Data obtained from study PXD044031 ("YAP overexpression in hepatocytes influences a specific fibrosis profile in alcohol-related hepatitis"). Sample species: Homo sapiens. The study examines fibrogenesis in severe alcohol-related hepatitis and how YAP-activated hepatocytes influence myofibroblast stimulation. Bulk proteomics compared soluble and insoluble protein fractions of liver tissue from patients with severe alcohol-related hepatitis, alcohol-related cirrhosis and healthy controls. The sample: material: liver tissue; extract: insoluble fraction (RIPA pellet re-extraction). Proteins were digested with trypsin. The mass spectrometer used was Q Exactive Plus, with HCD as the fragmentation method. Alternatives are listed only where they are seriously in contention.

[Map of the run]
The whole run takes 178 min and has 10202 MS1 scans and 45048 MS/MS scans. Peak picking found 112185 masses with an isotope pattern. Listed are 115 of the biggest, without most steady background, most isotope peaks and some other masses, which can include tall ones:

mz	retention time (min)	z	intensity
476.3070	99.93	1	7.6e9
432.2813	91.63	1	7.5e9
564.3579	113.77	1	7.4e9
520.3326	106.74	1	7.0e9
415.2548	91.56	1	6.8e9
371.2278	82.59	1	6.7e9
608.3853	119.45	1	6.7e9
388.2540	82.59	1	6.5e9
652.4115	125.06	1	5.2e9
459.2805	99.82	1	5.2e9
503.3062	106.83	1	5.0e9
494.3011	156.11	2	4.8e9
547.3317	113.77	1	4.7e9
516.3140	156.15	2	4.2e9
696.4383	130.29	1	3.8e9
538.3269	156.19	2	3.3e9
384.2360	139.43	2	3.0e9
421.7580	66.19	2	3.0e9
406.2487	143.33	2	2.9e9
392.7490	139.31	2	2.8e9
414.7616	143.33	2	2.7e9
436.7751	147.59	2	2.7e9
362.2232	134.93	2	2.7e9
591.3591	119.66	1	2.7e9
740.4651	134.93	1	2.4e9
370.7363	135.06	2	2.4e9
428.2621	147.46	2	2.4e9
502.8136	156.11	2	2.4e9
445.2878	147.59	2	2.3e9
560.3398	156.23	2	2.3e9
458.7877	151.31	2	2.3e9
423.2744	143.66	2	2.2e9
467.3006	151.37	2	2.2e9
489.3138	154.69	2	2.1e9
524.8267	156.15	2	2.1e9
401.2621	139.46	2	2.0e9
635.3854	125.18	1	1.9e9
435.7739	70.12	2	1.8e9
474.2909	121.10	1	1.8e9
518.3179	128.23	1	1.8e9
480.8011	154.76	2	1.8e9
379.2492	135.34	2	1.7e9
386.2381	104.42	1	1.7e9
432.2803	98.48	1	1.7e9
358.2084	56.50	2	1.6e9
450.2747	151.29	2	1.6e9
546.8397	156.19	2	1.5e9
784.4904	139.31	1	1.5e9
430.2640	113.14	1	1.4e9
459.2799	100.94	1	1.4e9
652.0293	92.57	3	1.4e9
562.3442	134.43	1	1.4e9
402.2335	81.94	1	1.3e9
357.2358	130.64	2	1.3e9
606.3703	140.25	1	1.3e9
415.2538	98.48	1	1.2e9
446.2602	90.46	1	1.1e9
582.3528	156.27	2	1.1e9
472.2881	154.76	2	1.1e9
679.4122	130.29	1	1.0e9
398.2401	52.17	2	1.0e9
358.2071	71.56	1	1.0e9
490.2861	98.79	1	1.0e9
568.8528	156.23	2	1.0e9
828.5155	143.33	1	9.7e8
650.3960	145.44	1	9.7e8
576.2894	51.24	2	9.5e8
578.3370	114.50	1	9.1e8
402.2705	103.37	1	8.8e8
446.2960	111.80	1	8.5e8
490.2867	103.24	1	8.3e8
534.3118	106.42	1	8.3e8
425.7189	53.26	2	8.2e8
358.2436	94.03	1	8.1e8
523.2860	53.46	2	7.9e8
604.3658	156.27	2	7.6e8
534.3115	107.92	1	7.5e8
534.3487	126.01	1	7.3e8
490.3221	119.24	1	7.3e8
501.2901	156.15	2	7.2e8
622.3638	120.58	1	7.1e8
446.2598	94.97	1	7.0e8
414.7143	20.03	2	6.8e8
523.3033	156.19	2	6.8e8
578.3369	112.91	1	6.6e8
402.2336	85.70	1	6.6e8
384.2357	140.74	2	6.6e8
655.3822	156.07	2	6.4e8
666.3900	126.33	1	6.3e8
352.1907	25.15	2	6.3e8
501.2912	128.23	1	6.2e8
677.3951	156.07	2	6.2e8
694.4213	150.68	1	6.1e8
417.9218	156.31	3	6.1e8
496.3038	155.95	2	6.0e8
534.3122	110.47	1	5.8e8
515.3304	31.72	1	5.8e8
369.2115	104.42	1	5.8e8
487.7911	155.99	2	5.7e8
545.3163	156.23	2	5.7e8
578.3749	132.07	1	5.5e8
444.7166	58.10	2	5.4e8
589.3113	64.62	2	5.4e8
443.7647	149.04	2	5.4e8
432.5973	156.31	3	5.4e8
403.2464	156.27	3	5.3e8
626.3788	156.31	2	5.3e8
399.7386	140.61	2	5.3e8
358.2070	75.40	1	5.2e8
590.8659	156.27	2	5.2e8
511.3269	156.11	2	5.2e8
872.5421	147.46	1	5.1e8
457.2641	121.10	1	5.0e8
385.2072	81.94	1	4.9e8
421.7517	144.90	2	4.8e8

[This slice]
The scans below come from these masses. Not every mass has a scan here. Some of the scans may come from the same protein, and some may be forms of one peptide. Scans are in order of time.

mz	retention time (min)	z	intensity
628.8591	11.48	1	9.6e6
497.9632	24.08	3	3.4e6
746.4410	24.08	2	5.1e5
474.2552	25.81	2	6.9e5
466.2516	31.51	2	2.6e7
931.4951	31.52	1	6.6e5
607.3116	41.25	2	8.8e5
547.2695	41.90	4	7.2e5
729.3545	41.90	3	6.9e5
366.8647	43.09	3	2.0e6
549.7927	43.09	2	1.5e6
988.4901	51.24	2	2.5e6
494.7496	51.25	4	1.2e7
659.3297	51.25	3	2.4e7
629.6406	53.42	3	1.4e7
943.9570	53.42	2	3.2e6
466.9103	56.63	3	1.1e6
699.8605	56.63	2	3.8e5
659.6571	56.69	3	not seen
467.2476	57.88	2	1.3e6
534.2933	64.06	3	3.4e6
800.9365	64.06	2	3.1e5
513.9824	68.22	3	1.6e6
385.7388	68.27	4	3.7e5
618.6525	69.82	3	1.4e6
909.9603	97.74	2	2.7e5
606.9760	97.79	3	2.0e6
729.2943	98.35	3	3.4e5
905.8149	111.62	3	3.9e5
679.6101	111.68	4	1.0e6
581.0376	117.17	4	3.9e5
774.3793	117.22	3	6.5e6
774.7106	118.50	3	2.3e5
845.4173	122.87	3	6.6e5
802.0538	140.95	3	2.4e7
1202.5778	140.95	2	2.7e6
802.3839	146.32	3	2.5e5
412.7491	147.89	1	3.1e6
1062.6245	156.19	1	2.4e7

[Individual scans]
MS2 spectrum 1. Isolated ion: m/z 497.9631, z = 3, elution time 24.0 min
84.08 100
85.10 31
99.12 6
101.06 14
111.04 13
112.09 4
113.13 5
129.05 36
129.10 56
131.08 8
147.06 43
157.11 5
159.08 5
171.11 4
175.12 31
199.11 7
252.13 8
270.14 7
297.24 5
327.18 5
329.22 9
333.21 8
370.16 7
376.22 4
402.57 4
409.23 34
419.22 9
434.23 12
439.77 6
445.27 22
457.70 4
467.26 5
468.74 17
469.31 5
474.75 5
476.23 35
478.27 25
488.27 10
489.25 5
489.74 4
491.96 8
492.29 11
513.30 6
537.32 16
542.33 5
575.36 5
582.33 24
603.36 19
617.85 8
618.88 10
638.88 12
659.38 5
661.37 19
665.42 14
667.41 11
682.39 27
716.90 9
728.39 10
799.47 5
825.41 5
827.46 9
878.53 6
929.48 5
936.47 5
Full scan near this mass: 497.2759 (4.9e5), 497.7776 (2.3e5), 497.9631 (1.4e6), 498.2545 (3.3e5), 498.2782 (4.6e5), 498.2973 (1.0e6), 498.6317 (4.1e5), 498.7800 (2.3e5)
Ion assignments: 84.08 imm K-NH3; 112.09 imm R-NH3; 129.10 y1-H2O; 199.11 b2-NH3; 329.22 b3; 445.27 y4; 491.96 precursor-H2O+++; 492.29 precursor-NH3+++; 582.33 y5; 638.88 y12++; 667.41 b7; 682.39 y13++
Top candidate: KSLPGALSRHGIQK
Reliability: 90%
Protein: Isoform 5 of Sp110 nuclear body protein (SP110, Q9HB58-5)

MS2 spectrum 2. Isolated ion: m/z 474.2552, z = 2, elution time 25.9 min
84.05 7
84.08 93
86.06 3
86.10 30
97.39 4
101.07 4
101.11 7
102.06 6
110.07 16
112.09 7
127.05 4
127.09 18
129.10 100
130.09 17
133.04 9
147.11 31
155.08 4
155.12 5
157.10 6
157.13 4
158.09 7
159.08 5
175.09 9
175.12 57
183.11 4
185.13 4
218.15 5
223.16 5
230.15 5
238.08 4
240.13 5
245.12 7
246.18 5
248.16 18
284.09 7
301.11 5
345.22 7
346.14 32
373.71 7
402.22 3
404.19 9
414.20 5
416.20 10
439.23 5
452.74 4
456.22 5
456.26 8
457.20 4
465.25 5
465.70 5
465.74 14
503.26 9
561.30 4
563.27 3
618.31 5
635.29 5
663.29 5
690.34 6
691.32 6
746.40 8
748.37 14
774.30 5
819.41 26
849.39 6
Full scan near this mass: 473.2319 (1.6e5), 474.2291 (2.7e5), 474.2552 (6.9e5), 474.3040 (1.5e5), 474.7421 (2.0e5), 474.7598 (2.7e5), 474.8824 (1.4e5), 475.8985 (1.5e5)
Ion assignments: 84.05 imm E-H2O; 84.08 imm K-NH3; 86.10 imm L/I; 101.11 a1; 102.06 imm E; 129.10 y1-H2O; 130.09 y1-NH3; 147.11 y1; 183.11 b2-NH3; 230.15 y2-H2O; 248.16 y2; 465.25 precursor-H2O++; 465.74 precursor-NH3++; 635.29 y5; 748.37 y6; 819.41 y7
Top candidate: KALEEETK
Reliability: 99%
Protein: Myosin-10 (MYH10, P35580)

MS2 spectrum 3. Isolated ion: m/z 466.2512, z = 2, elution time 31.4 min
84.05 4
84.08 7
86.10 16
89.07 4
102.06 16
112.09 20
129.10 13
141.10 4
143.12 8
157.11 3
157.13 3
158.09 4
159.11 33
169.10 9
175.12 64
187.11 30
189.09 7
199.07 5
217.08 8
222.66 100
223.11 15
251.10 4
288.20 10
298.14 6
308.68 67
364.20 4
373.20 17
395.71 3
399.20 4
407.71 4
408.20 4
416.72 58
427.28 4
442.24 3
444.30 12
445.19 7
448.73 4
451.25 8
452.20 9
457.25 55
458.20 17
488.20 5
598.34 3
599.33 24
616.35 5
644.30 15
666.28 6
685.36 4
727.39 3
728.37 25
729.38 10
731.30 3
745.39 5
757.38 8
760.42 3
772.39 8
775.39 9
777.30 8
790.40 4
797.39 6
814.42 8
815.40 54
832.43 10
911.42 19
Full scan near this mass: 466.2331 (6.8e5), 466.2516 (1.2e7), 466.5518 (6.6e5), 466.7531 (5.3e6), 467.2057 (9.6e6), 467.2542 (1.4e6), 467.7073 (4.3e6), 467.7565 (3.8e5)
Ion assignments: 84.05 imm E-H2O; 86.10 imm L/I; 102.06 imm E; 112.09 imm R-NH3; 157.11 y1-H2O; 158.09 y1-NH3; 159.11 a2; 169.10 b2-H2O; 175.12 y1; 187.11 b2; 189.09 internal SE-CO; 199.07 internal SE-H2O; 217.08 internal SE; 288.20 y2; 298.14 b3-H2O; 308.68 y5++; 364.20 y6-H2O++; 373.20 y6++; 407.71 y7-H2O++; 408.20 y7-NH3++; 416.72 y7++; 427.28 y3-NH3; 442.24 internal GDRL; 444.30 y3; 457.25 precursor-H2O++; 458.20 internal EGDR; 488.20 b5; 598.34 y5-H2O; 599.33 y5-NH3; 616.35 y5; 644.30 b6; 727.39 y6-H2O; 728.37 y6-NH3; 745.39 y6; 757.38 b7; 814.42 y7-H2O; 815.40 y7-NH3; 832.43 y7
Top candidate: VSEGDRLR
Reliability: 99%
Protein: Myosin-10 (MYH10, P35580)

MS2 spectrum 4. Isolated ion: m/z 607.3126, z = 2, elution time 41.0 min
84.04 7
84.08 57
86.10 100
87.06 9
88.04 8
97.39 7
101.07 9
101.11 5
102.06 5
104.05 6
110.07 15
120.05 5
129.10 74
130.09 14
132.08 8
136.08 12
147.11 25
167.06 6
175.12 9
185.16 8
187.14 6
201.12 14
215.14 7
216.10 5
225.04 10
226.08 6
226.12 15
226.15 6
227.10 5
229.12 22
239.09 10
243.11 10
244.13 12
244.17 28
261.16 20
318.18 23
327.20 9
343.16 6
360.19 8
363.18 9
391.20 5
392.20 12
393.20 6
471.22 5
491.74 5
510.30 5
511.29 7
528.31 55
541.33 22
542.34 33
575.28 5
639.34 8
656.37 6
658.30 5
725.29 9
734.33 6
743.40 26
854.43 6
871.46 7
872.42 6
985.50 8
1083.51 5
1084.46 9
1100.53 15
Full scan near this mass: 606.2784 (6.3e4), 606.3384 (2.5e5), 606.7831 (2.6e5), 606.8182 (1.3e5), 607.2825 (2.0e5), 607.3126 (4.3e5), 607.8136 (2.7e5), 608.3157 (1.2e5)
Ion assignments: 84.04 imm Q-NH3; 84.08 imm K-NH3; 86.10 imm L/I; 87.06 imm N; 88.04 imm D; 101.07 imm Q; 101.11 imm K; 129.10 y1-H2O; 130.09 y1-NH3; 147.11 y1; 201.12 a2; 216.10 internal QS; 226.12 internal QP; 229.12 b2; 243.11 internal NQ; 244.13 y2-NH3; 261.16 y2; 318.18 y3; 343.16 b3; 471.22 b4; 511.29 y5-NH3; 528.31 y5; 639.34 y6-NH3; 656.37 y6; 743.40 y7; 854.43 y8-NH3; 871.46 y8; 985.50 y9; 1083.51 y10-NH3; 1100.53 y10
Top candidate: IDNQSQPLGNK
Reliability: 99%
Protein: Tropomodulin-1 (TMOD1, P28289)

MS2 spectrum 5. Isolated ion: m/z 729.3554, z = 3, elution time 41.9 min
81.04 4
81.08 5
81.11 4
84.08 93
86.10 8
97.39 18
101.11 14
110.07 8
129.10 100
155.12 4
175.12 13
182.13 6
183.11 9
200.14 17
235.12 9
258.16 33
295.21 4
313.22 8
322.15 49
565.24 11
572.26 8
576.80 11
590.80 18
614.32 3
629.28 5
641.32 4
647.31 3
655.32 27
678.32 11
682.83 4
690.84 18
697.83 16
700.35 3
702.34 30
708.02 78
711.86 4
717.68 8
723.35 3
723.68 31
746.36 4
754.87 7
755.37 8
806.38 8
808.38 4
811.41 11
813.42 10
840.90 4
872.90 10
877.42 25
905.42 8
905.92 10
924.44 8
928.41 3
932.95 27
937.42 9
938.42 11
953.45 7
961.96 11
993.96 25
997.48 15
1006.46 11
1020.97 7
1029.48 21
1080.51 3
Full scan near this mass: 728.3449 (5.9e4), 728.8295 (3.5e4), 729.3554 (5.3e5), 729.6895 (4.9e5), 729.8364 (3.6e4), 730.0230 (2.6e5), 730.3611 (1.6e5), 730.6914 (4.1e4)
Ion assignments: 84.08 imm K-NH3; 86.10 imm L/I; 101.11 a1; 110.07 imm H; 175.12 y1; 182.13 b2-H2O; 183.11 b2-NH3; 200.14 b2; 258.16 y2-CH4SO; 295.21 b3-H2O; 313.22 b3; 322.15 y2; 565.24 y4; 572.26 y9++; 590.80 b10++; 614.32 y5-CH4SO; 629.28 y10++; 655.32 b11++; 678.32 y5; 690.84 b12++; 700.35 b6; 708.02 precursor-CH4SO+++; 723.35 precursor-H2O+++; 723.68 precursor-NH3+++; 746.36 b13-NH3++; 754.87 b13++; 755.37 b13++ 13C; 806.38 y6; 808.38 y13++; 811.41 b14++; 813.42 y7-CH4SO; 840.90 y14-CH4SO++; 872.90 y14++; 877.42 y7; 905.42 y15-CH4SO++; 905.92 y15-CH4SO++ 13C; 924.44 b16-NH3++; 928.41 y15-H2O++; 932.95 b16++; 937.42 y15++; 961.96 y16-CH4SO++; 993.96 y16++; 997.48 y17-CH4SO++; 1006.46 y8; 1020.97 y17-NH3++; 1029.48 y17++
Top candidate: KALEEETKNHEAQIQDM(+15.99)R
Reliability: 99%
Protein: Myosin-10 (MYH10, P35580)

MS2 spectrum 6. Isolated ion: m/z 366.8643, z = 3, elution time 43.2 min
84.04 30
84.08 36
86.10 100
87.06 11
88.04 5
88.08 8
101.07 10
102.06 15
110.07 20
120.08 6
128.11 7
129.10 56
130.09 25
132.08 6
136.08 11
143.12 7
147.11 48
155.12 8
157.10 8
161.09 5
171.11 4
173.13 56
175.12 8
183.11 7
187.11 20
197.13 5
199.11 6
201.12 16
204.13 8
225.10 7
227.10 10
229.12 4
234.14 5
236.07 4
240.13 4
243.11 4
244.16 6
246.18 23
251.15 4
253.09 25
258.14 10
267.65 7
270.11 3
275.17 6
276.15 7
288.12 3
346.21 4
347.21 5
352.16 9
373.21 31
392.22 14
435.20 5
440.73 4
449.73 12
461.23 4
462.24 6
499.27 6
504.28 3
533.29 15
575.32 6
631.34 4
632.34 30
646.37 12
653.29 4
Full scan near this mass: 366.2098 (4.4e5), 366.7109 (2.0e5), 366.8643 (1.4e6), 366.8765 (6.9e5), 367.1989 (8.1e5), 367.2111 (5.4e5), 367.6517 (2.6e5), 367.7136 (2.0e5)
Ion assignments: 84.04 imm E-H2O; 84.08 imm K-NH3; 86.10 imm L/I; 88.04 imm D; 102.06 imm E; 110.07 imm H; 129.10 y1-H2O; 130.09 y1-NH3; 143.12 internal LG-CO; 147.11 y1; 171.11 internal LG; 173.13 a2; 183.11 b2-H2O; 201.12 b2; 225.10 internal DH-CO; 229.12 internal EV; 246.18 y2; 251.15 internal HL; 253.09 internal DH; 258.14 y5-H2O++; 270.11 internal GTE-H2O; 288.12 internal GTE; 352.16 internal VDH; 392.22 y7++; 435.20 b4-H2O; 440.73 y8-H2O++; 449.73 y8++; 499.27 y9++; 533.29 y5; 646.37 y6
Top candidate: TVDHLGTEVK
Reliability: 99%
Protein: Placenta-specific protein 9 (PLAC9, Q5JTB6)

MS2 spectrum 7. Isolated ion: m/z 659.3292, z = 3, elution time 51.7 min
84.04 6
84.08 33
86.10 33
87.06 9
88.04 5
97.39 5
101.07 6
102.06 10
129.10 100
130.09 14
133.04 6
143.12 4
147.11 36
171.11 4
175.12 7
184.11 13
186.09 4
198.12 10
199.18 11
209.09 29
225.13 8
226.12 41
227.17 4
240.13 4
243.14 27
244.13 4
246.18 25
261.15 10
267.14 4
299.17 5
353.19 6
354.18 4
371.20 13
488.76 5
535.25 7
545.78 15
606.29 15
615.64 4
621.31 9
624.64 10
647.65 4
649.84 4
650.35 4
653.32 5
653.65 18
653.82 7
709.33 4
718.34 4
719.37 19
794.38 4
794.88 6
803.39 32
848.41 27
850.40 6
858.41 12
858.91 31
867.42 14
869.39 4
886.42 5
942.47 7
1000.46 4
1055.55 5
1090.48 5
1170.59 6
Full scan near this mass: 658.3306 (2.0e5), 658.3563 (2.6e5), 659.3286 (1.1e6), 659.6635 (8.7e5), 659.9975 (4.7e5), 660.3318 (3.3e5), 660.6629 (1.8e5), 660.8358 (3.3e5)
Ion assignments: 84.04 imm E-H2O; 84.08 imm K-NH3; 86.10 imm L/I; 87.06 a1; 88.04 imm D; 101.07 imm Q; 102.06 imm E; 129.10 y1-H2O; 130.09 y1-NH3; 133.04 imm C(cam); 143.12 internal GL-CO; 147.11 y1; 171.11 internal GL; 186.09 internal QG; 225.13 b2-H2O; 226.12 b2-NH3; 243.14 b2; 246.18 y2; 299.17 internal QGL; 353.19 b3-H2O; 354.18 b3-NH3; 371.20 b3; 488.76 y8++; 535.25 y4; 545.78 y9++; 606.29 y5; 621.31 y16+++; 653.32 precursor-H2O+++; 653.65 precursor-NH3+++; 653.82 y11++; 709.33 y12-H2O++; 718.34 y12++; 719.37 y6; 794.38 y14-H2O++; 794.88 y14-NH3++; 803.39 y14++; 848.41 y7; 858.41 y15-H2O++; 858.91 y15-NH3++; 867.42 y15++; 869.39 b8-NH3; 886.42 b8; 1000.46 b9
Top candidate: NKQGLETDNKELAC(+57.02)EVK
Reliability: 99%
Protein: Myosin-10 (MYH10, P35580)

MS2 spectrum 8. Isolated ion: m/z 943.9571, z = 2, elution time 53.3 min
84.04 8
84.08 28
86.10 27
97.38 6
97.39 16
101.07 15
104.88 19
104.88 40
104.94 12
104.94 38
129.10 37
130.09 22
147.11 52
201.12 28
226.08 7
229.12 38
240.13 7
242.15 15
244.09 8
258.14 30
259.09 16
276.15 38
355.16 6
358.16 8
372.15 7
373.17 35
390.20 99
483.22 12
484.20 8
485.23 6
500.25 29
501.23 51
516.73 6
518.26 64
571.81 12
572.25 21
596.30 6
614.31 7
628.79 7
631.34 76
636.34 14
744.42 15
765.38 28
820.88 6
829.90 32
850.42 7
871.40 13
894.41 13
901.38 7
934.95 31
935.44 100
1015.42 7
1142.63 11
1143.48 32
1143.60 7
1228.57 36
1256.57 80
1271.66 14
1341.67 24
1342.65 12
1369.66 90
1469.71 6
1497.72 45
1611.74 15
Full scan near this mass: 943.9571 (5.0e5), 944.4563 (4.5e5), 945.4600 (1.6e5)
Ion assignments: 84.04 imm E-H2O; 84.08 imm K-NH3; 86.10 imm L/I; 101.07 imm Q; 129.10 y1-H2O; 130.09 y1-NH3; 147.11 y1; 201.12 a2; 226.08 internal NE-H2O; 229.12 b2; 242.15 internal QI; 244.09 internal NE; 258.14 y2-H2O; 259.09 internal EE; 276.15 y2; 358.16 b3; 372.15 internal QNE; 373.17 y3-NH3; 390.20 y3; 485.23 internal LQNE; 500.25 y4-H2O; 501.23 y4-NH3; 518.26 y4; 571.81 y9++; 572.25 b9++; 614.31 y5-NH3; 628.79 b10++; 631.34 y5; 636.34 y10++; 744.42 y6; 765.38 y12++; 829.90 y13++; 894.41 y14++; 901.38 b7; 934.95 precursor-H2O++; 935.44 precursor-NH3++; 1015.42 b8; 1142.63 y9; 1143.48 b9; 1228.57 a10; 1256.57 b10; 1271.66 y10; 1369.66 b11; 1497.72 b12; 1611.74 b13
Top candidate: VEEEEERNQILQNEK
Reliability: 99%
Protein: Myosin-10 (MYH10, P35580)

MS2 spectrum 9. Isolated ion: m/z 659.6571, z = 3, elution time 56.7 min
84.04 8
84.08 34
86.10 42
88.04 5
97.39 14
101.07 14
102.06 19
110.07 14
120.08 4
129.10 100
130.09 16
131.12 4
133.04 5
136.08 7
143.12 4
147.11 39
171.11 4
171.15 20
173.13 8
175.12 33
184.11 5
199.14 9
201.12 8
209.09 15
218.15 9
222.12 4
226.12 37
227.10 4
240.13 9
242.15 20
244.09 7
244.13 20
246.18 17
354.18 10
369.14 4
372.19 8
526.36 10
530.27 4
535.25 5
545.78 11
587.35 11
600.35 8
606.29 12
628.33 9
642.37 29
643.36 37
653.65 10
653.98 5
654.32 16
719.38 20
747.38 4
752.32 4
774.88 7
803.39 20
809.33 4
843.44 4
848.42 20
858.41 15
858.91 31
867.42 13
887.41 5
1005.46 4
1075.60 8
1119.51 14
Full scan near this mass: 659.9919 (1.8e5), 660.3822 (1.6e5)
Against scan 7, the neutral mass is about 0.98 Da heavier. The peaks in common include that scan's y2, y4, y5, y6, y7, y9++, y14++ and y15++. Moved by the same mass: scan 7's b2 to 244.13, b3 to 372.19, b8 to 887.41.
Ion assignments: 84.04 imm E-H2O; 84.08 imm K-NH3; 86.10 imm L/I; 88.04 a1; 101.07 imm Q; 102.06 imm E; 129.10 y1-H2O; 130.09 y1-NH3; 133.04 imm C(cam); 143.12 internal GL-CO; 147.11 y1; 171.11 internal GL; 226.12 b2-H2O; 227.10 b2-NH3; 244.13 b2; 246.18 y2; 354.18 b3-H2O; 372.19 b3; 535.25 y4; 545.78 y9++; 606.29 y5; 653.65 precursor-H2O+++; 653.98 precursor-NH3+++; 719.38 y6; 774.88 y13++; 803.39 y14++; 848.42 y7; 858.41 y15-H2O++; 858.91 y15-NH3++; 867.42 y15++; 887.41 b8
Top candidate: N(+0.98)KQGLETDNKELAC(+57.02)EVK
Reliability: 99%
Protein: Myosin-10 (MYH10, P35580)

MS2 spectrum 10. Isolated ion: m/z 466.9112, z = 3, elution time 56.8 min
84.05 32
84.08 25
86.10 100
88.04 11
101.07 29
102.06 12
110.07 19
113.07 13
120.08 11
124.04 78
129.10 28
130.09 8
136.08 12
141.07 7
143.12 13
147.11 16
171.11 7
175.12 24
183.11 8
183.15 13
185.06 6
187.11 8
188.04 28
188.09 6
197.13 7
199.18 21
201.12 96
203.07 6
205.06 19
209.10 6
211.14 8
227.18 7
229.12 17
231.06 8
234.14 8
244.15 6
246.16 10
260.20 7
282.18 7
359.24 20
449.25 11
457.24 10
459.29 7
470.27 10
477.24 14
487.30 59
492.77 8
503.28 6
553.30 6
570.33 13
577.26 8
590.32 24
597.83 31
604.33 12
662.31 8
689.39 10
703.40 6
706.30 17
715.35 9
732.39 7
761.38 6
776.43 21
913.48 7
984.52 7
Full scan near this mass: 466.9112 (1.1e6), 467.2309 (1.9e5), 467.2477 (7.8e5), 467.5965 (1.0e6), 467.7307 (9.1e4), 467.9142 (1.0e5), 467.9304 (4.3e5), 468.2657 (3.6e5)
Ion assignments: 86.10 imm L/I; 110.07 imm H; 141.07 b2-CH4SO; 175.12 y1; 205.06 b2; 246.16 y2; 282.18 internal PLA; 477.24 y5; 492.77 y10++; 590.32 y6; 597.83 y12++; 689.39 y7; 776.43 y8; 913.48 y9; 984.52 y10
Top candidate: GM(+15.99)PLAHSVLSSGAR
Reliability: 99%
Protein: Long-chain fatty acid transport protein 5 (SLC27A5, Q9Y2P5)

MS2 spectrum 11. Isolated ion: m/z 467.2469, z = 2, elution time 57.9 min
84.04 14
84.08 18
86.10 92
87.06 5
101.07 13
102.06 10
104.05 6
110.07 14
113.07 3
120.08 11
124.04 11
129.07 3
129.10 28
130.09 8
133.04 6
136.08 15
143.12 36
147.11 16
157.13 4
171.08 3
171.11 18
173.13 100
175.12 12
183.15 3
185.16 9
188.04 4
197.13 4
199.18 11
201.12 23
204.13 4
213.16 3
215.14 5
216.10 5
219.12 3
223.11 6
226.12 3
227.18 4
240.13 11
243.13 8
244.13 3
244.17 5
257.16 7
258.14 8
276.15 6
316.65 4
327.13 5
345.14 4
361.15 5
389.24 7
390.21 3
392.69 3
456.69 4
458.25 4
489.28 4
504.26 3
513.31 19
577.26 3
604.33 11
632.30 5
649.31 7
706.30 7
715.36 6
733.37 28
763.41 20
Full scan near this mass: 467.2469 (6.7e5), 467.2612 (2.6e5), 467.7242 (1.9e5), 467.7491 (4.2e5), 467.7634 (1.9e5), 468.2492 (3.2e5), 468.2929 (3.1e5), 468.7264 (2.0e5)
Ion assignments: 84.04 imm E-H2O; 84.08 imm K-NH3; 86.10 imm L/I; 101.07 imm Q; 102.06 imm E; 129.10 y1-H2O; 130.09 y1-NH3; 147.11 y1; 173.13 a2; 201.12 b2; 215.14 internal LE-CO; 216.10 internal SQ; 243.13 internal LE; 258.14 y2-H2O; 276.15 y2; 327.13 internal ESQ-H2O; 345.14 internal ESQ; 389.24 y3; 458.25 precursor-H2O++; 604.33 y5; 715.36 y6-H2O; 733.37 y6
Top candidate: SLESQLEK
Reliability: 99%
Protein: Asialoglycoprotein receptor 1 (ASGR1, P07306)

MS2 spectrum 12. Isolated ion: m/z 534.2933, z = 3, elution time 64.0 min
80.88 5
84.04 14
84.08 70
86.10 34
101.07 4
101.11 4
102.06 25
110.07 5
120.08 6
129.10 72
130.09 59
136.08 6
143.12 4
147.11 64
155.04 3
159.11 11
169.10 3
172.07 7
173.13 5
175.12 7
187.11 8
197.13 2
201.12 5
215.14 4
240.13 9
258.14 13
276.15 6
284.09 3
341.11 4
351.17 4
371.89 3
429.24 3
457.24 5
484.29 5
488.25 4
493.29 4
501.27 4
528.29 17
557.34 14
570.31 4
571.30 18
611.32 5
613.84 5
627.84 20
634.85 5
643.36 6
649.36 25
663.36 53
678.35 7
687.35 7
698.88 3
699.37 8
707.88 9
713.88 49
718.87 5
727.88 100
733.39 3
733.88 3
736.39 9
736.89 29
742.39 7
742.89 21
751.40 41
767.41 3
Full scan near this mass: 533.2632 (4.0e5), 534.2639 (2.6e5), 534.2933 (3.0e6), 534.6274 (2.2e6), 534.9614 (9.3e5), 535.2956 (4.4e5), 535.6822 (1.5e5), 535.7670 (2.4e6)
Compared with scan 3, this peptide measures about 669.37 Da heavier. Shared peaks include scan 3's b2. Shifted by that mass, divided by the ion's charge: that scan's y5++ to 643.36 (y11++ here), y6++ to 707.88 (y12++ here), y7++ to 751.40 (y13++ here).
Ion assignments: 84.04 imm E-H2O; 84.08 imm K-NH3; 86.10 imm L/I; 101.11 imm K; 102.06 imm E; 129.10 y1-H2O; 130.09 y1-NH3; 147.11 y1; 159.11 a2; 169.10 b2-H2O; 187.11 b2; 258.14 y2-H2O; 276.15 y2; 429.24 y11+++; 457.24 b8++; 501.27 y13+++; 528.29 precursor-H2O+++; 557.34 y9++; 571.30 b10++; 627.84 b11++; 634.85 y11-NH3++; 643.36 y11++; 663.36 b12++; 698.88 y12-H2O++; 699.37 y12-NH3++; 707.88 y12++; 718.87 b13-H2O++; 727.88 b13++; 742.39 y13-H2O++; 742.89 y13-NH3++; 751.40 y13++
Top candidate: VSEGDRLRVELAEK
Reliability: 99%
Protein: Myosin-10 (MYH10, P35580)

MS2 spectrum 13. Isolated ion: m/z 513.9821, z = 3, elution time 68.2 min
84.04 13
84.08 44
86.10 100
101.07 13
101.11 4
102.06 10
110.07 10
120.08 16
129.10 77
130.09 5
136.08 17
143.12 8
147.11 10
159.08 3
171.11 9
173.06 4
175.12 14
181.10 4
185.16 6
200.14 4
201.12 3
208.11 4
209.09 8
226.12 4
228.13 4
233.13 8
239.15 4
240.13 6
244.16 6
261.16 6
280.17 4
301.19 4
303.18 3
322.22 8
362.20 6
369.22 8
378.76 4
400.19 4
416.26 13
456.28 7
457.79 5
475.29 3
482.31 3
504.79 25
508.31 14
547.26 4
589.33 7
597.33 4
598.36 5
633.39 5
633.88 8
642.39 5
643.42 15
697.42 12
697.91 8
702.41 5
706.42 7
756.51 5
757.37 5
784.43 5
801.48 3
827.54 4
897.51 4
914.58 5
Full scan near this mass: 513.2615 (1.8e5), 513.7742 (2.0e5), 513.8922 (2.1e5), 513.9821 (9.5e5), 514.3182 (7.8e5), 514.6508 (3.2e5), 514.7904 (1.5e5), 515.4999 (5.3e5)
Ion assignments: 84.04 imm Q-NH3; 84.08 imm K-NH3; 86.10 imm L/I; 101.07 imm Q; 101.11 a1; 120.08 b2-H2O++; 159.08 internal SA; 175.12 y1; 201.12 internal LS; 239.15 b2-H2O; 240.13 b2-NH3; 303.18 y2; 322.22 y5++; 378.76 y6++; 416.26 y3; 457.79 y8++; 504.79 b9-NH3++; 508.31 precursor-NH3+++; 633.39 y11-H2O++; 633.88 y11-NH3++; 642.39 y11++; 643.42 y5; 697.42 y12-H2O++; 697.91 y12-NH3++; 706.42 y12++; 756.51 y6; 784.43 b7; 827.54 y7; 897.51 b8; 914.58 y8
Top candidate: KQQQLSALKVLQR
Reliability: 99%
Protein: Myosin-10 (MYH10, P35580)

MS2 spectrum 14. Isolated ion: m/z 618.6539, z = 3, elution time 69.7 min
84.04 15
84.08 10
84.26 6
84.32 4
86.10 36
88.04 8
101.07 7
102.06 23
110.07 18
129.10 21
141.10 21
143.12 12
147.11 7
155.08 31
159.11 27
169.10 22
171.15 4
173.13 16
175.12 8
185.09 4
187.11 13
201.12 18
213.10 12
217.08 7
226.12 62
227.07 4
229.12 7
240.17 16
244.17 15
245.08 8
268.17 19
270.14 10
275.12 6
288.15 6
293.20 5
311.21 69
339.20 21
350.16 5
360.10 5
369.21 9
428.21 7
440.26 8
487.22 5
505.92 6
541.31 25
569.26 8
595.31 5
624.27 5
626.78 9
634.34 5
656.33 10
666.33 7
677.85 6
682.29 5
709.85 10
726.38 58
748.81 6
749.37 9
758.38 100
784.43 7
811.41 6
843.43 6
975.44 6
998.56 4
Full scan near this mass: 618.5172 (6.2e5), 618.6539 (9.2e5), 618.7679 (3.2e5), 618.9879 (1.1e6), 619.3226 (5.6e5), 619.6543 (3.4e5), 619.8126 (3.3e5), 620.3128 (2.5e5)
Ion assignments: 84.04 imm E-H2O; 84.08 imm K-NH3; 86.10 imm L/I; 88.04 imm D; 102.06 imm E; 141.10 a2; 169.10 b2; 175.12 y1; 226.12 b3; 268.17 internal PGI; 270.14 internal TPA; 311.21 a4; 339.20 b4; 440.26 y4; 541.31 y5; 634.34 y12-CH4SO++; 656.33 y6; 666.33 y12++; 677.85 y13-CH4SO++; 709.85 y13++; 726.38 y14-CH4SO++; 749.37 y14-H2O++; 758.38 y14++; 784.43 y7; 843.43 y16++; 998.56 y9
Top candidate: APGIPSGM(+15.99)ETLKDTPAPR
Reliability: 99%
Protein: Sulfotransferase 1A1 (SULT1A1, P50225)

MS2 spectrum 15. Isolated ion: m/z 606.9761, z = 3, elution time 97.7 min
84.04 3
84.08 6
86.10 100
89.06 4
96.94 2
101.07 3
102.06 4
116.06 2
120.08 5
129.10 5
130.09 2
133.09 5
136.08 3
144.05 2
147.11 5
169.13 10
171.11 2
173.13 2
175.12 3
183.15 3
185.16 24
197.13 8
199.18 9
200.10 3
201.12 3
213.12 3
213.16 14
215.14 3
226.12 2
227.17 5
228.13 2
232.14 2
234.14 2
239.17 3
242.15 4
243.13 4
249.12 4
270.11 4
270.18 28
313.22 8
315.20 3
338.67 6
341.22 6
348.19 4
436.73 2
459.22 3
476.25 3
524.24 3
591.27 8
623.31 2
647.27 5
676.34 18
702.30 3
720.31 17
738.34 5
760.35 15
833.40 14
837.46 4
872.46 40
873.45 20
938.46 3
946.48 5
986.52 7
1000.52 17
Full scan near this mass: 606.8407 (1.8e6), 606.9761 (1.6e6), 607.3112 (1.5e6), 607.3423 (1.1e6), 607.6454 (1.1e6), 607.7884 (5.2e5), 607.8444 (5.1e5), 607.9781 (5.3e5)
Ion assignments: 84.04 imm E-H2O; 84.08 imm K-NH3; 86.10 imm L/I; 101.07 imm Q; 102.06 imm E; 129.10 y1-H2O; 130.09 y1-NH3; 147.11 y1; 199.18 internal IL-CO; 215.14 internal EI-CO; 227.17 internal IL; 234.14 y2; 243.13 internal EI; 348.19 y3; 459.22 y4-NH3; 476.25 y4; 591.27 y5; 647.27 b5; 702.30 y6-H2O; 720.31 y6; 760.35 b6; 833.40 y7; 946.48 y8; 986.52 b8
Top candidate: KMEEEILLLEDQNSK
Reliability: 99%
Protein: Myosin-10 (MYH10, P35580)
Looks chimeric with: VLGAPVPAFEGR (2+, m/z 606.84): 175.12 y1; 213.16 b2; 232.14 y2; 270.18 b3; 341.22 b4; 676.34 y6; 872.46 y8; 1000.52 y10

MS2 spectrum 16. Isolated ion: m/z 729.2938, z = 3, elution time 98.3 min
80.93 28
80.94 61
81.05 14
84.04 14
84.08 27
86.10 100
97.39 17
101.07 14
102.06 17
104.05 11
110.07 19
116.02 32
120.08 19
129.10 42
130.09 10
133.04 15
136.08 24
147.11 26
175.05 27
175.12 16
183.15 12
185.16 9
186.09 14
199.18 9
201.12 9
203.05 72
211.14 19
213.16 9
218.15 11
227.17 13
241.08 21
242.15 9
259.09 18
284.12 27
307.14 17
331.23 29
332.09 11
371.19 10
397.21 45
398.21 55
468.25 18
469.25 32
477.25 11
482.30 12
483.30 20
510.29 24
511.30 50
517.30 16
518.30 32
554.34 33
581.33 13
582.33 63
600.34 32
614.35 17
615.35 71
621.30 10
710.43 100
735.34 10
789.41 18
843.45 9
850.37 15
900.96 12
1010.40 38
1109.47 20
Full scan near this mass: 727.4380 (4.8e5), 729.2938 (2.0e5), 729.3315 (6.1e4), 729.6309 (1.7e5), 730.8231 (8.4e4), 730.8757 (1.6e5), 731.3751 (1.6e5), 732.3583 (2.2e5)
Ion assignments: 84.04 imm E-H2O; 84.08 imm K-NH3; 86.10 imm L/I; 102.06 imm E; 129.10 y1-H2O; 130.09 y1-NH3; 133.04 imm C(cam); 147.11 y1; 175.05 a1; 203.05 b1; 307.14 y2; 332.09 b2; 477.25 y4; 621.30 y6; 735.34 y7; 850.37 y8; 1010.40 y9; 1109.47 y10
Top candidate: (+42.01)-C(+57.02)EEEDSTALVC(+57.02)DNGSGLC(+57.02)K
Reliability: 99%
Protein: Actin, aortic smooth muscle (ACTA2, P62736)

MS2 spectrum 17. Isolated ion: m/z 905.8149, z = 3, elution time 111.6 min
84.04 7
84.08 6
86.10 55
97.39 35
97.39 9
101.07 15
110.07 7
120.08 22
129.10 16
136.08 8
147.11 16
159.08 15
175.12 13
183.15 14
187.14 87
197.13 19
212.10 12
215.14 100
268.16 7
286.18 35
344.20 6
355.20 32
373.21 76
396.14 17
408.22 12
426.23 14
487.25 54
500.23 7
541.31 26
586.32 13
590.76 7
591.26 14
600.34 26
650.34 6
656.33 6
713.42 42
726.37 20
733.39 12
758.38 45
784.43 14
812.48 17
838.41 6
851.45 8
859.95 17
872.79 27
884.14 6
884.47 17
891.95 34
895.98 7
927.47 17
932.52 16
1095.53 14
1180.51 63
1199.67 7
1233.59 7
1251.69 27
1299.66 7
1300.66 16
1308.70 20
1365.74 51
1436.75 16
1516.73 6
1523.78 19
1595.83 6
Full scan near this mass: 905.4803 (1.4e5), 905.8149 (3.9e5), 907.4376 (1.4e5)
Ion assignments: 84.04 imm E-H2O; 84.08 imm K-NH3; 86.10 imm L/I; 120.08 imm F; 175.12 y1; 197.13 b2; 268.16 internal PGI; 344.20 b3; 355.20 internal GIPS; 487.25 internal PFLE; 541.31 y5; 586.32 b5; 600.34 b11++; 656.33 y6; 726.37 y14-CH4SO++; 733.39 b6; 758.38 y14++; 784.43 y7; 859.95 y17-CH4SO++; 884.14 precursor-CH4SO+++; 884.47 precursor-CH4SO+++ 13C; 891.95 y17++; 927.47 y18++; 932.52 b8; 1199.67 b11; 1299.66 y24-NH3++; 1365.74 b13-H2O
Top candidate: VPFLEFKAPGIPSGM(+15.99)ETLKDTPAPR at M+1
Reliability: 80%
Next best: VPFLEFKAPGIP(+15.99)SGMETLKDTPAPR at M+1 (10%)
The doubt is over which residue is modified.
Protein: Sulfotransferase 1A1 (SULT1A1, P50225)

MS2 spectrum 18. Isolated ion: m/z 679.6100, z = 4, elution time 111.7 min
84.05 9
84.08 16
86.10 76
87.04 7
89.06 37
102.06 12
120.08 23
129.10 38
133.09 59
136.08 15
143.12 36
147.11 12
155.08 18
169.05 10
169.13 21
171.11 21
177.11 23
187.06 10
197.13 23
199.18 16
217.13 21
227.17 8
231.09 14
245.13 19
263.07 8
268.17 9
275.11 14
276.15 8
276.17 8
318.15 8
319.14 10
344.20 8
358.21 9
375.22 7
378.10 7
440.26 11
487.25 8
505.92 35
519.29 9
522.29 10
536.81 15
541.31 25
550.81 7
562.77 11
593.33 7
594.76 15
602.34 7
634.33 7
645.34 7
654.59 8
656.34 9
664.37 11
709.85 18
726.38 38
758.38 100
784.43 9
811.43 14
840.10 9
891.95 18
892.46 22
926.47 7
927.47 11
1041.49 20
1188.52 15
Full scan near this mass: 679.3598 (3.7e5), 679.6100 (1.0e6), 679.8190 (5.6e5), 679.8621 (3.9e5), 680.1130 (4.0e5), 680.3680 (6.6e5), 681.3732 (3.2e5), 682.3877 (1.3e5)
Ion assignments: 84.05 imm E-H2O; 84.08 imm K-NH3; 86.10 imm L/I; 102.06 imm E; 120.08 imm F; 169.13 a2; 197.13 b2; 268.17 internal PGI; 344.20 b3; 358.21 internal PFL; 440.26 y4; 487.25 internal PFLE; 505.92 y14+++; 541.31 y5; 654.59 y24++++; 656.34 y6; 709.85 y13++; 726.38 y14-CH4SO++; 758.38 y14++; 784.43 y7; 840.10 y23+++; 891.95 y17++; 892.46 y17++ 13C; 927.47 y18++
Top candidate: VPFLEFKAPGIPSGM(+15.99)ETLKDTPAPR at M+1
Reliability: 90%
Protein: Sulfotransferase 1A1 (SULT1A1, P50225)

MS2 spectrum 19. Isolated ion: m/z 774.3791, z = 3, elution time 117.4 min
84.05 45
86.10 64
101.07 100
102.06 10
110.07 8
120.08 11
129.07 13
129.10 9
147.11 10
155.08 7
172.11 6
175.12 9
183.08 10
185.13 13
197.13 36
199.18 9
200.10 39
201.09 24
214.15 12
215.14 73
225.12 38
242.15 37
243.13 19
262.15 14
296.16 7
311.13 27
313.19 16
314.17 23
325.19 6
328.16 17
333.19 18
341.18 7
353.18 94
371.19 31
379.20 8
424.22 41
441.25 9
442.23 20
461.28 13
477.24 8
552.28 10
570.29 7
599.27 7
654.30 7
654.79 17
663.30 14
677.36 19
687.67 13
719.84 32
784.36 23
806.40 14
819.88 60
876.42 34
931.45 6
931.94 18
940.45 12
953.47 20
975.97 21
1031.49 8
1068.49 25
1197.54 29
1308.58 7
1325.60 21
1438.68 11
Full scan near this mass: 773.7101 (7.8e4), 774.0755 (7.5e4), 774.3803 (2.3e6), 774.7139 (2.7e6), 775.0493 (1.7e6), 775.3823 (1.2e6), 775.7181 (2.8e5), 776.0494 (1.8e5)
Ion assignments: 84.05 imm E-H2O; 86.10 imm L/I; 101.07 imm Q; 102.06 a1; 120.08 imm F; 172.11 internal QA-CO; 175.12 y1; 183.08 internal AE-H2O; 185.13 internal IA; 200.10 internal QA; 201.09 internal AE; 214.15 internal LQ-CO; 215.14 a2; 225.12 b2-H2O; 242.15 internal LQ; 243.13 b2; 262.15 y2; 296.16 internal IAE-H2O; 313.19 internal LQA; 314.17 internal IAE; 328.16 internal QAQ; 333.19 y3; 353.18 b3-H2O; 371.19 b3; 424.22 b4-H2O; 441.25 internal LQAQ; 442.23 b4; 461.28 y4; 477.24 y8++; 552.28 b5-H2O; 570.29 b5; 599.27 y10++; 654.30 y11-H2O++; 654.79 y11-NH3++; 663.30 y11++; 677.36 y6; 719.84 y12++; 784.36 y13++; 806.40 y7; 819.88 y14++; 876.42 y15++; 931.45 y16-H2O++; 931.94 y16-NH3++; 940.45 y16++; 953.47 y8; 975.97 y17++; 1031.49 y18-NH3++; 1068.49 y9; 1197.54 y10; 1308.58 y11-NH3; 1325.60 y11; 1438.68 y12
Top candidate: ELQAQIAELQEDFESEKASR
Reliability: 99%
Protein: Myosin-10 (MYH10, P35580)

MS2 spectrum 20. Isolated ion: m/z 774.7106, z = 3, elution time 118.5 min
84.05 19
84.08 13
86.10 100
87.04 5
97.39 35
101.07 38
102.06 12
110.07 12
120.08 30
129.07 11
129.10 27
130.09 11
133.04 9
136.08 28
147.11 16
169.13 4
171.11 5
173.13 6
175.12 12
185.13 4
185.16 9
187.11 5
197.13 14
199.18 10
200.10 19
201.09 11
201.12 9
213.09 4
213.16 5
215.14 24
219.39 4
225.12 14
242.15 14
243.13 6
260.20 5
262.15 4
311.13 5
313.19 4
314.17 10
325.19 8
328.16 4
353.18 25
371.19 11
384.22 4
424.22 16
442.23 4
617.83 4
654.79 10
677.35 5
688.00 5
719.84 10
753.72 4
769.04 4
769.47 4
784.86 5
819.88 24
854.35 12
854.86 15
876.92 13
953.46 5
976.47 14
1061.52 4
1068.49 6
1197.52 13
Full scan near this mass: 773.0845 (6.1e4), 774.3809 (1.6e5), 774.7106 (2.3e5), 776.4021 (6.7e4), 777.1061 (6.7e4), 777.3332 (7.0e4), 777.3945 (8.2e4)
Relative to scan 19, the neutral mass is about 0.99 Da heavier. The peaks in common include that scan's y1, y2, y6, y8, y9, y10, y12++ and y14++. Shifted by that mass, divided by the ion's charge: scan 19's y17++ to 976.47.
Ion assignments: 84.05 imm E-H2O; 84.08 imm K-NH3; 86.10 imm L/I; 101.07 imm Q; 102.06 a1; 120.08 imm F; 175.12 y1; 185.13 internal IA; 200.10 internal QA; 201.09 internal AQ(+0.98); 215.14 a2; 225.12 b2-H2O; 242.15 internal LQ; 243.13 b2; 262.15 y2; 313.19 internal LQA; 314.17 internal AQ(+0.98)I; 353.18 b3-H2O; 371.19 b3; 424.22 b4-H2O; 442.23 b4; 654.79 y11-NH3++; 677.35 y6; 719.84 y12++; 769.04 precursor-NH3+++; 819.88 y14++; 953.46 y8; 976.47 y17++; 1068.49 y9; 1197.52 y10
Top candidate: ELQAQ(+0.98)IAELQEDFESEKASR
Reliability: 50%
Next best: ELQAQIAELQ(+0.98)EDFESEKASR (15%); ELQAQIAELQEDFESEKASR at M+1 (10%); another sequence or form (25%)
Protein: Myosin-10 (MYH10, P35580), if the peptide is right

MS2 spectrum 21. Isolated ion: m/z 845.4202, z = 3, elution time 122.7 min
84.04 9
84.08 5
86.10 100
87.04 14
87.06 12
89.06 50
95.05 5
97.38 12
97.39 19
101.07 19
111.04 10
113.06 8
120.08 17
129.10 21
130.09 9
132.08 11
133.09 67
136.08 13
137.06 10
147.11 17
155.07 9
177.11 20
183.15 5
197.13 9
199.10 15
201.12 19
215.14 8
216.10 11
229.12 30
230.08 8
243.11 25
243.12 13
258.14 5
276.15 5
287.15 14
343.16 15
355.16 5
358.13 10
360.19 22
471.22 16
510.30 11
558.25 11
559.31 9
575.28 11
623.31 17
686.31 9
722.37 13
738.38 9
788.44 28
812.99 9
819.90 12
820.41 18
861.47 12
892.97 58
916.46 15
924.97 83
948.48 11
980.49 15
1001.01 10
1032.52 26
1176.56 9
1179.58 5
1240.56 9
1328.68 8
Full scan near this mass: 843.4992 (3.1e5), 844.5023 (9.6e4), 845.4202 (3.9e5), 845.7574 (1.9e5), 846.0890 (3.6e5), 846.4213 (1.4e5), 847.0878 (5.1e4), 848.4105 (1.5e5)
Relative to scan 4, this peptide measures about 1320.63 Da heavier. The peaks in common include that scan's b2, b3, b4 and y1.
Ion assignments: 84.04 imm E-H2O; 84.08 imm K-NH3; 86.10 imm L/I; 87.06 imm N; 101.07 imm Q; 129.10 y1-H2O; 130.09 y1-NH3; 147.11 y1; 201.12 a2; 229.12 b2; 258.14 y2-H2O; 276.15 y2; 343.16 b3; 358.13 internal DNQ; 471.22 b4; 510.30 internal PLGNK; 558.25 b5; 559.31 y5-CH4SO; 623.31 y5; 686.31 b6; 722.37 y6; 819.90 y14++; 820.41 y14++ 13C; 892.97 y16-CH4SO++; 916.46 y16-NH3++; 924.97 y16++; 980.49 y17-NH3++; 1032.52 y18++; 1240.56 y10
Top candidate: IDNQSQPLGNKVEM(+15.99)EIVSM(+15.99)LEK
Reliability: 99%
Protein: Tropomodulin-1 (TMOD1, P28289)

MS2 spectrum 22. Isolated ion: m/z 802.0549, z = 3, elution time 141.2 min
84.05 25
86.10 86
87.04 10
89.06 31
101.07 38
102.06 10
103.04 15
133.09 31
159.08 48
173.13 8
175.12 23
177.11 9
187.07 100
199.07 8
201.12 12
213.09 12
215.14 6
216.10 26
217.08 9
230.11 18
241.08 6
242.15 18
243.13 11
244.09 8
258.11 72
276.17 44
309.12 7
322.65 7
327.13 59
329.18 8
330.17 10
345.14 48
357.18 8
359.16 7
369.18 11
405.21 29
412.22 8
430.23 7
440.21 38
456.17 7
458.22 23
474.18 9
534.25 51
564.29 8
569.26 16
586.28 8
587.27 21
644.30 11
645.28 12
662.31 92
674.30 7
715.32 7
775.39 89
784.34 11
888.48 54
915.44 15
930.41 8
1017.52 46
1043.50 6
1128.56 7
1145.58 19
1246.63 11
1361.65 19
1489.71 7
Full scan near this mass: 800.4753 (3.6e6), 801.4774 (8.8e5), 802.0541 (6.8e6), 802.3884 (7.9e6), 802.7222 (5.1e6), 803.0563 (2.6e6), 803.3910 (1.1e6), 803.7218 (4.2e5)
Ion assignments: 84.05 imm E-H2O; 86.10 imm L/I; 101.07 imm Q; 102.06 imm E; 159.08 a2; 173.13 internal SL-CO; 175.12 y1; 187.07 b2; 199.07 internal ES-H2O; 201.12 internal SL; 215.14 internal LE-CO; 216.10 internal SQ; 217.08 internal ES; 230.11 a3; 242.15 internal QL; 243.13 internal LE; 244.09 internal QD; 258.11 b3; 276.17 y2; 322.65 y5-H2O++; 327.13 b4-H2O; 329.18 internal SQL; 330.17 internal SLE; 345.14 b4; 357.18 internal LQD; 359.16 internal TQE; 405.21 y3; 430.23 a5; 440.21 b5-H2O; 458.22 b5; 474.18 internal DTQE; 534.25 y4; 564.29 y9-H2O++; 569.26 b6-H2O; 587.27 b6; 644.30 y5-H2O; 645.28 y5-NH3; 662.31 y5; 674.30 b7; 775.39 y6; 784.34 b8-H2O; 888.48 y7; 915.44 b9; 1017.52 y8; 1043.50 b10; 1128.56 y9-NH3; 1145.58 y9; 1246.63 y10; 1361.65 y11; 1489.71 y12
Top candidate: DAASLESQLQDTQELLQEETR
Reliability: 99%
Protein: Myosin-10 (MYH10, P35580)

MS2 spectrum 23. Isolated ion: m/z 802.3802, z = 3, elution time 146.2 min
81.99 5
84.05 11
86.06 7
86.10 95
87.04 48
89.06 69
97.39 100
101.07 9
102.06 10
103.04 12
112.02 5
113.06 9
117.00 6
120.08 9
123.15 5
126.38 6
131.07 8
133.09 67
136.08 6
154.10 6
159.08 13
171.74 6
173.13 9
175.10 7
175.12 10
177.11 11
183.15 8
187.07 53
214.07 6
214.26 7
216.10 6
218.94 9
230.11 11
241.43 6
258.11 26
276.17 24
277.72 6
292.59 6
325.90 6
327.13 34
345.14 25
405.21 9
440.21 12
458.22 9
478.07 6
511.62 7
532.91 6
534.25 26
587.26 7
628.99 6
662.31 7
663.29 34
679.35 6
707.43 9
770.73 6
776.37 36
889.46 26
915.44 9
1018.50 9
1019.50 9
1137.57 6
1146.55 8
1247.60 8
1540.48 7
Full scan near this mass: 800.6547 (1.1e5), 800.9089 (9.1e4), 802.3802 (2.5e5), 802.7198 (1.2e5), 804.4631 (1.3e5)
Against scan 22, the neutral mass is about 0.98 Da heavier. Recurring here: scan 22's b4, b5, b6, b9, y1, y2, y3 and y4. Shifted by that mass: that scan's y5 to 663.29, y6 to 776.37, y7 to 889.46, y8 to 1018.50, y9 to 1146.55.
Ion assignments: 84.05 imm E-H2O; 86.10 imm L/I; 101.07 imm Q; 102.06 imm E; 159.08 a2; 175.12 y1; 187.07 b2; 216.10 internal SQ; 230.11 a3; 258.11 b3; 276.17 y2; 327.13 b4-H2O; 345.14 b4; 405.21 y3; 440.21 b5-H2O; 458.22 b5; 534.25 y4; 587.26 b6; 663.29 y5; 776.37 y6; 889.46 y7; 915.44 b9; 1018.50 y8; 1019.50 y8 13C; 1146.55 y9; 1247.60 y10
Top candidate: DAASLESQLQDTQELLQ(+0.98)EETR
Reliability: 99%
Protein: Myosin-10 (MYH10, P35580)

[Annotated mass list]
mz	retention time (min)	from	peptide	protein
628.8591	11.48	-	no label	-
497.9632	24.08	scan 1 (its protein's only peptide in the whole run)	KSLPGALSRHGIQK	SP110 (rests on one peptide)
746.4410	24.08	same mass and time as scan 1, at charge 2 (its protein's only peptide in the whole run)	KSLPGALSRHGIQK	SP110 (rests on one peptide)
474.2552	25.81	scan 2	KALEEETK	MYH10
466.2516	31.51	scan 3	VSEGDRLR	MYH10
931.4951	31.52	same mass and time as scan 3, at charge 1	VSEGDRLR	MYH10
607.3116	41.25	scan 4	IDNQSQPLGNK	TMOD1
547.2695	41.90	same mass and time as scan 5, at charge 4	KALEEETKNHEAQIQDM(+15.99)R	MYH10
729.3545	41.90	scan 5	KALEEETKNHEAQIQDM(+15.99)R	MYH10
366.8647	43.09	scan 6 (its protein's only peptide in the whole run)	TVDHLGTEVK	PLAC9 (rests on one peptide)
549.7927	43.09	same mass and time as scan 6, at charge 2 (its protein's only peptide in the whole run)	TVDHLGTEVK	PLAC9 (rests on one peptide)
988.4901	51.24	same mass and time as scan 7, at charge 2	NKQGLETDNKELAC(+57.02)EVK	MYH10
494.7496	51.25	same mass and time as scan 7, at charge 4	NKQGLETDNKELAC(+57.02)EVK	MYH10
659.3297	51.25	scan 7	NKQGLETDNKELAC(+57.02)EVK	MYH10
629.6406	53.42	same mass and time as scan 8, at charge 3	VEEEEERNQILQNEK	MYH10
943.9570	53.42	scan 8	VEEEEERNQILQNEK	MYH10
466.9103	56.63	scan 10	GM(+15.99)PLAHSVLSSGAR	SLC27A5
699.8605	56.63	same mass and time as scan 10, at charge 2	GM(+15.99)PLAHSVLSSGAR	SLC27A5
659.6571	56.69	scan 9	N(+0.98)KQGLETDNKELAC(+57.02)EVK	MYH10
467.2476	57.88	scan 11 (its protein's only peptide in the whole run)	SLESQLEK	ASGR1 (rests on one peptide)
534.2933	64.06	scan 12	VSEGDRLRVELAEK	MYH10
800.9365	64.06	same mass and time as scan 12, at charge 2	VSEGDRLRVELAEK	MYH10
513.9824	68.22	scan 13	KQQQLSALKVLQR	MYH10
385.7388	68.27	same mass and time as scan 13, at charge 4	KQQQLSALKVLQR	MYH10
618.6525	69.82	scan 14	APGIPSGM(+15.99)ETLKDTPAPR	SULT1A1
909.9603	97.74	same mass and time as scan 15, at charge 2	KMEEEILLLEDQNSK	MYH10
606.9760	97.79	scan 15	KMEEEILLLEDQNSK	MYH10
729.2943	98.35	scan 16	(+42.01)-C(+57.02)EEEDSTALVC(+57.02)DNGSGLC(+57.02)K	ACTA2
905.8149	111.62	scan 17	VPFLEFKAPGIPSGM(+15.99)ETLKDTPAPR at M+1 (site uncertain)	SULT1A1
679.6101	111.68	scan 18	VPFLEFKAPGIPSGM(+15.99)ETLKDTPAPR at M+1	SULT1A1
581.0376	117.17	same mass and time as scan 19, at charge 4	ELQAQIAELQEDFESEKASR	MYH10
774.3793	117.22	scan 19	ELQAQIAELQEDFESEKASR	MYH10
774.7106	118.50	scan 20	ELQAQ(+0.98)IAELQEDFESEKASR (uncertain)	MYH10, if the peptide is right
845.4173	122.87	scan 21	IDNQSQPLGNKVEM(+15.99)EIVSM(+15.99)LEK	TMOD1
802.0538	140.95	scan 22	DAASLESQLQDTQELLQEETR	MYH10
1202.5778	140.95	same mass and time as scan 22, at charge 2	DAASLESQLQDTQELLQEETR	MYH10
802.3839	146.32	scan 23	DAASLESQLQDTQELLQ(+0.98)EETR	MYH10
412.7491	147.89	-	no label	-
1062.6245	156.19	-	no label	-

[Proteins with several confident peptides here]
- Scans 2, 3, 5, 7, 8, 9, 12, 13, 15, 19, 22 and 23: 10 peptides of Myosin-10 (MYH10, P35580). These scans cover residues 809-821, 931-945, 982-996, 1115-1134, 1181-1198, 1225-1241, 1268-1281 and 1309-1329 of its 1976 residues. Scan 20 may belong here too.
- Scans 4 and 21: 2 peptides of Tropomodulin-1 (TMOD1, P28289). These scans cover residues 287-308 of its 359 residues.
- Scans 14, 17 and 18: 2 peptides of Sulfotransferase 1A1 (SULT1A1, P50225). These scans cover residues 79-103 of its 295 residues.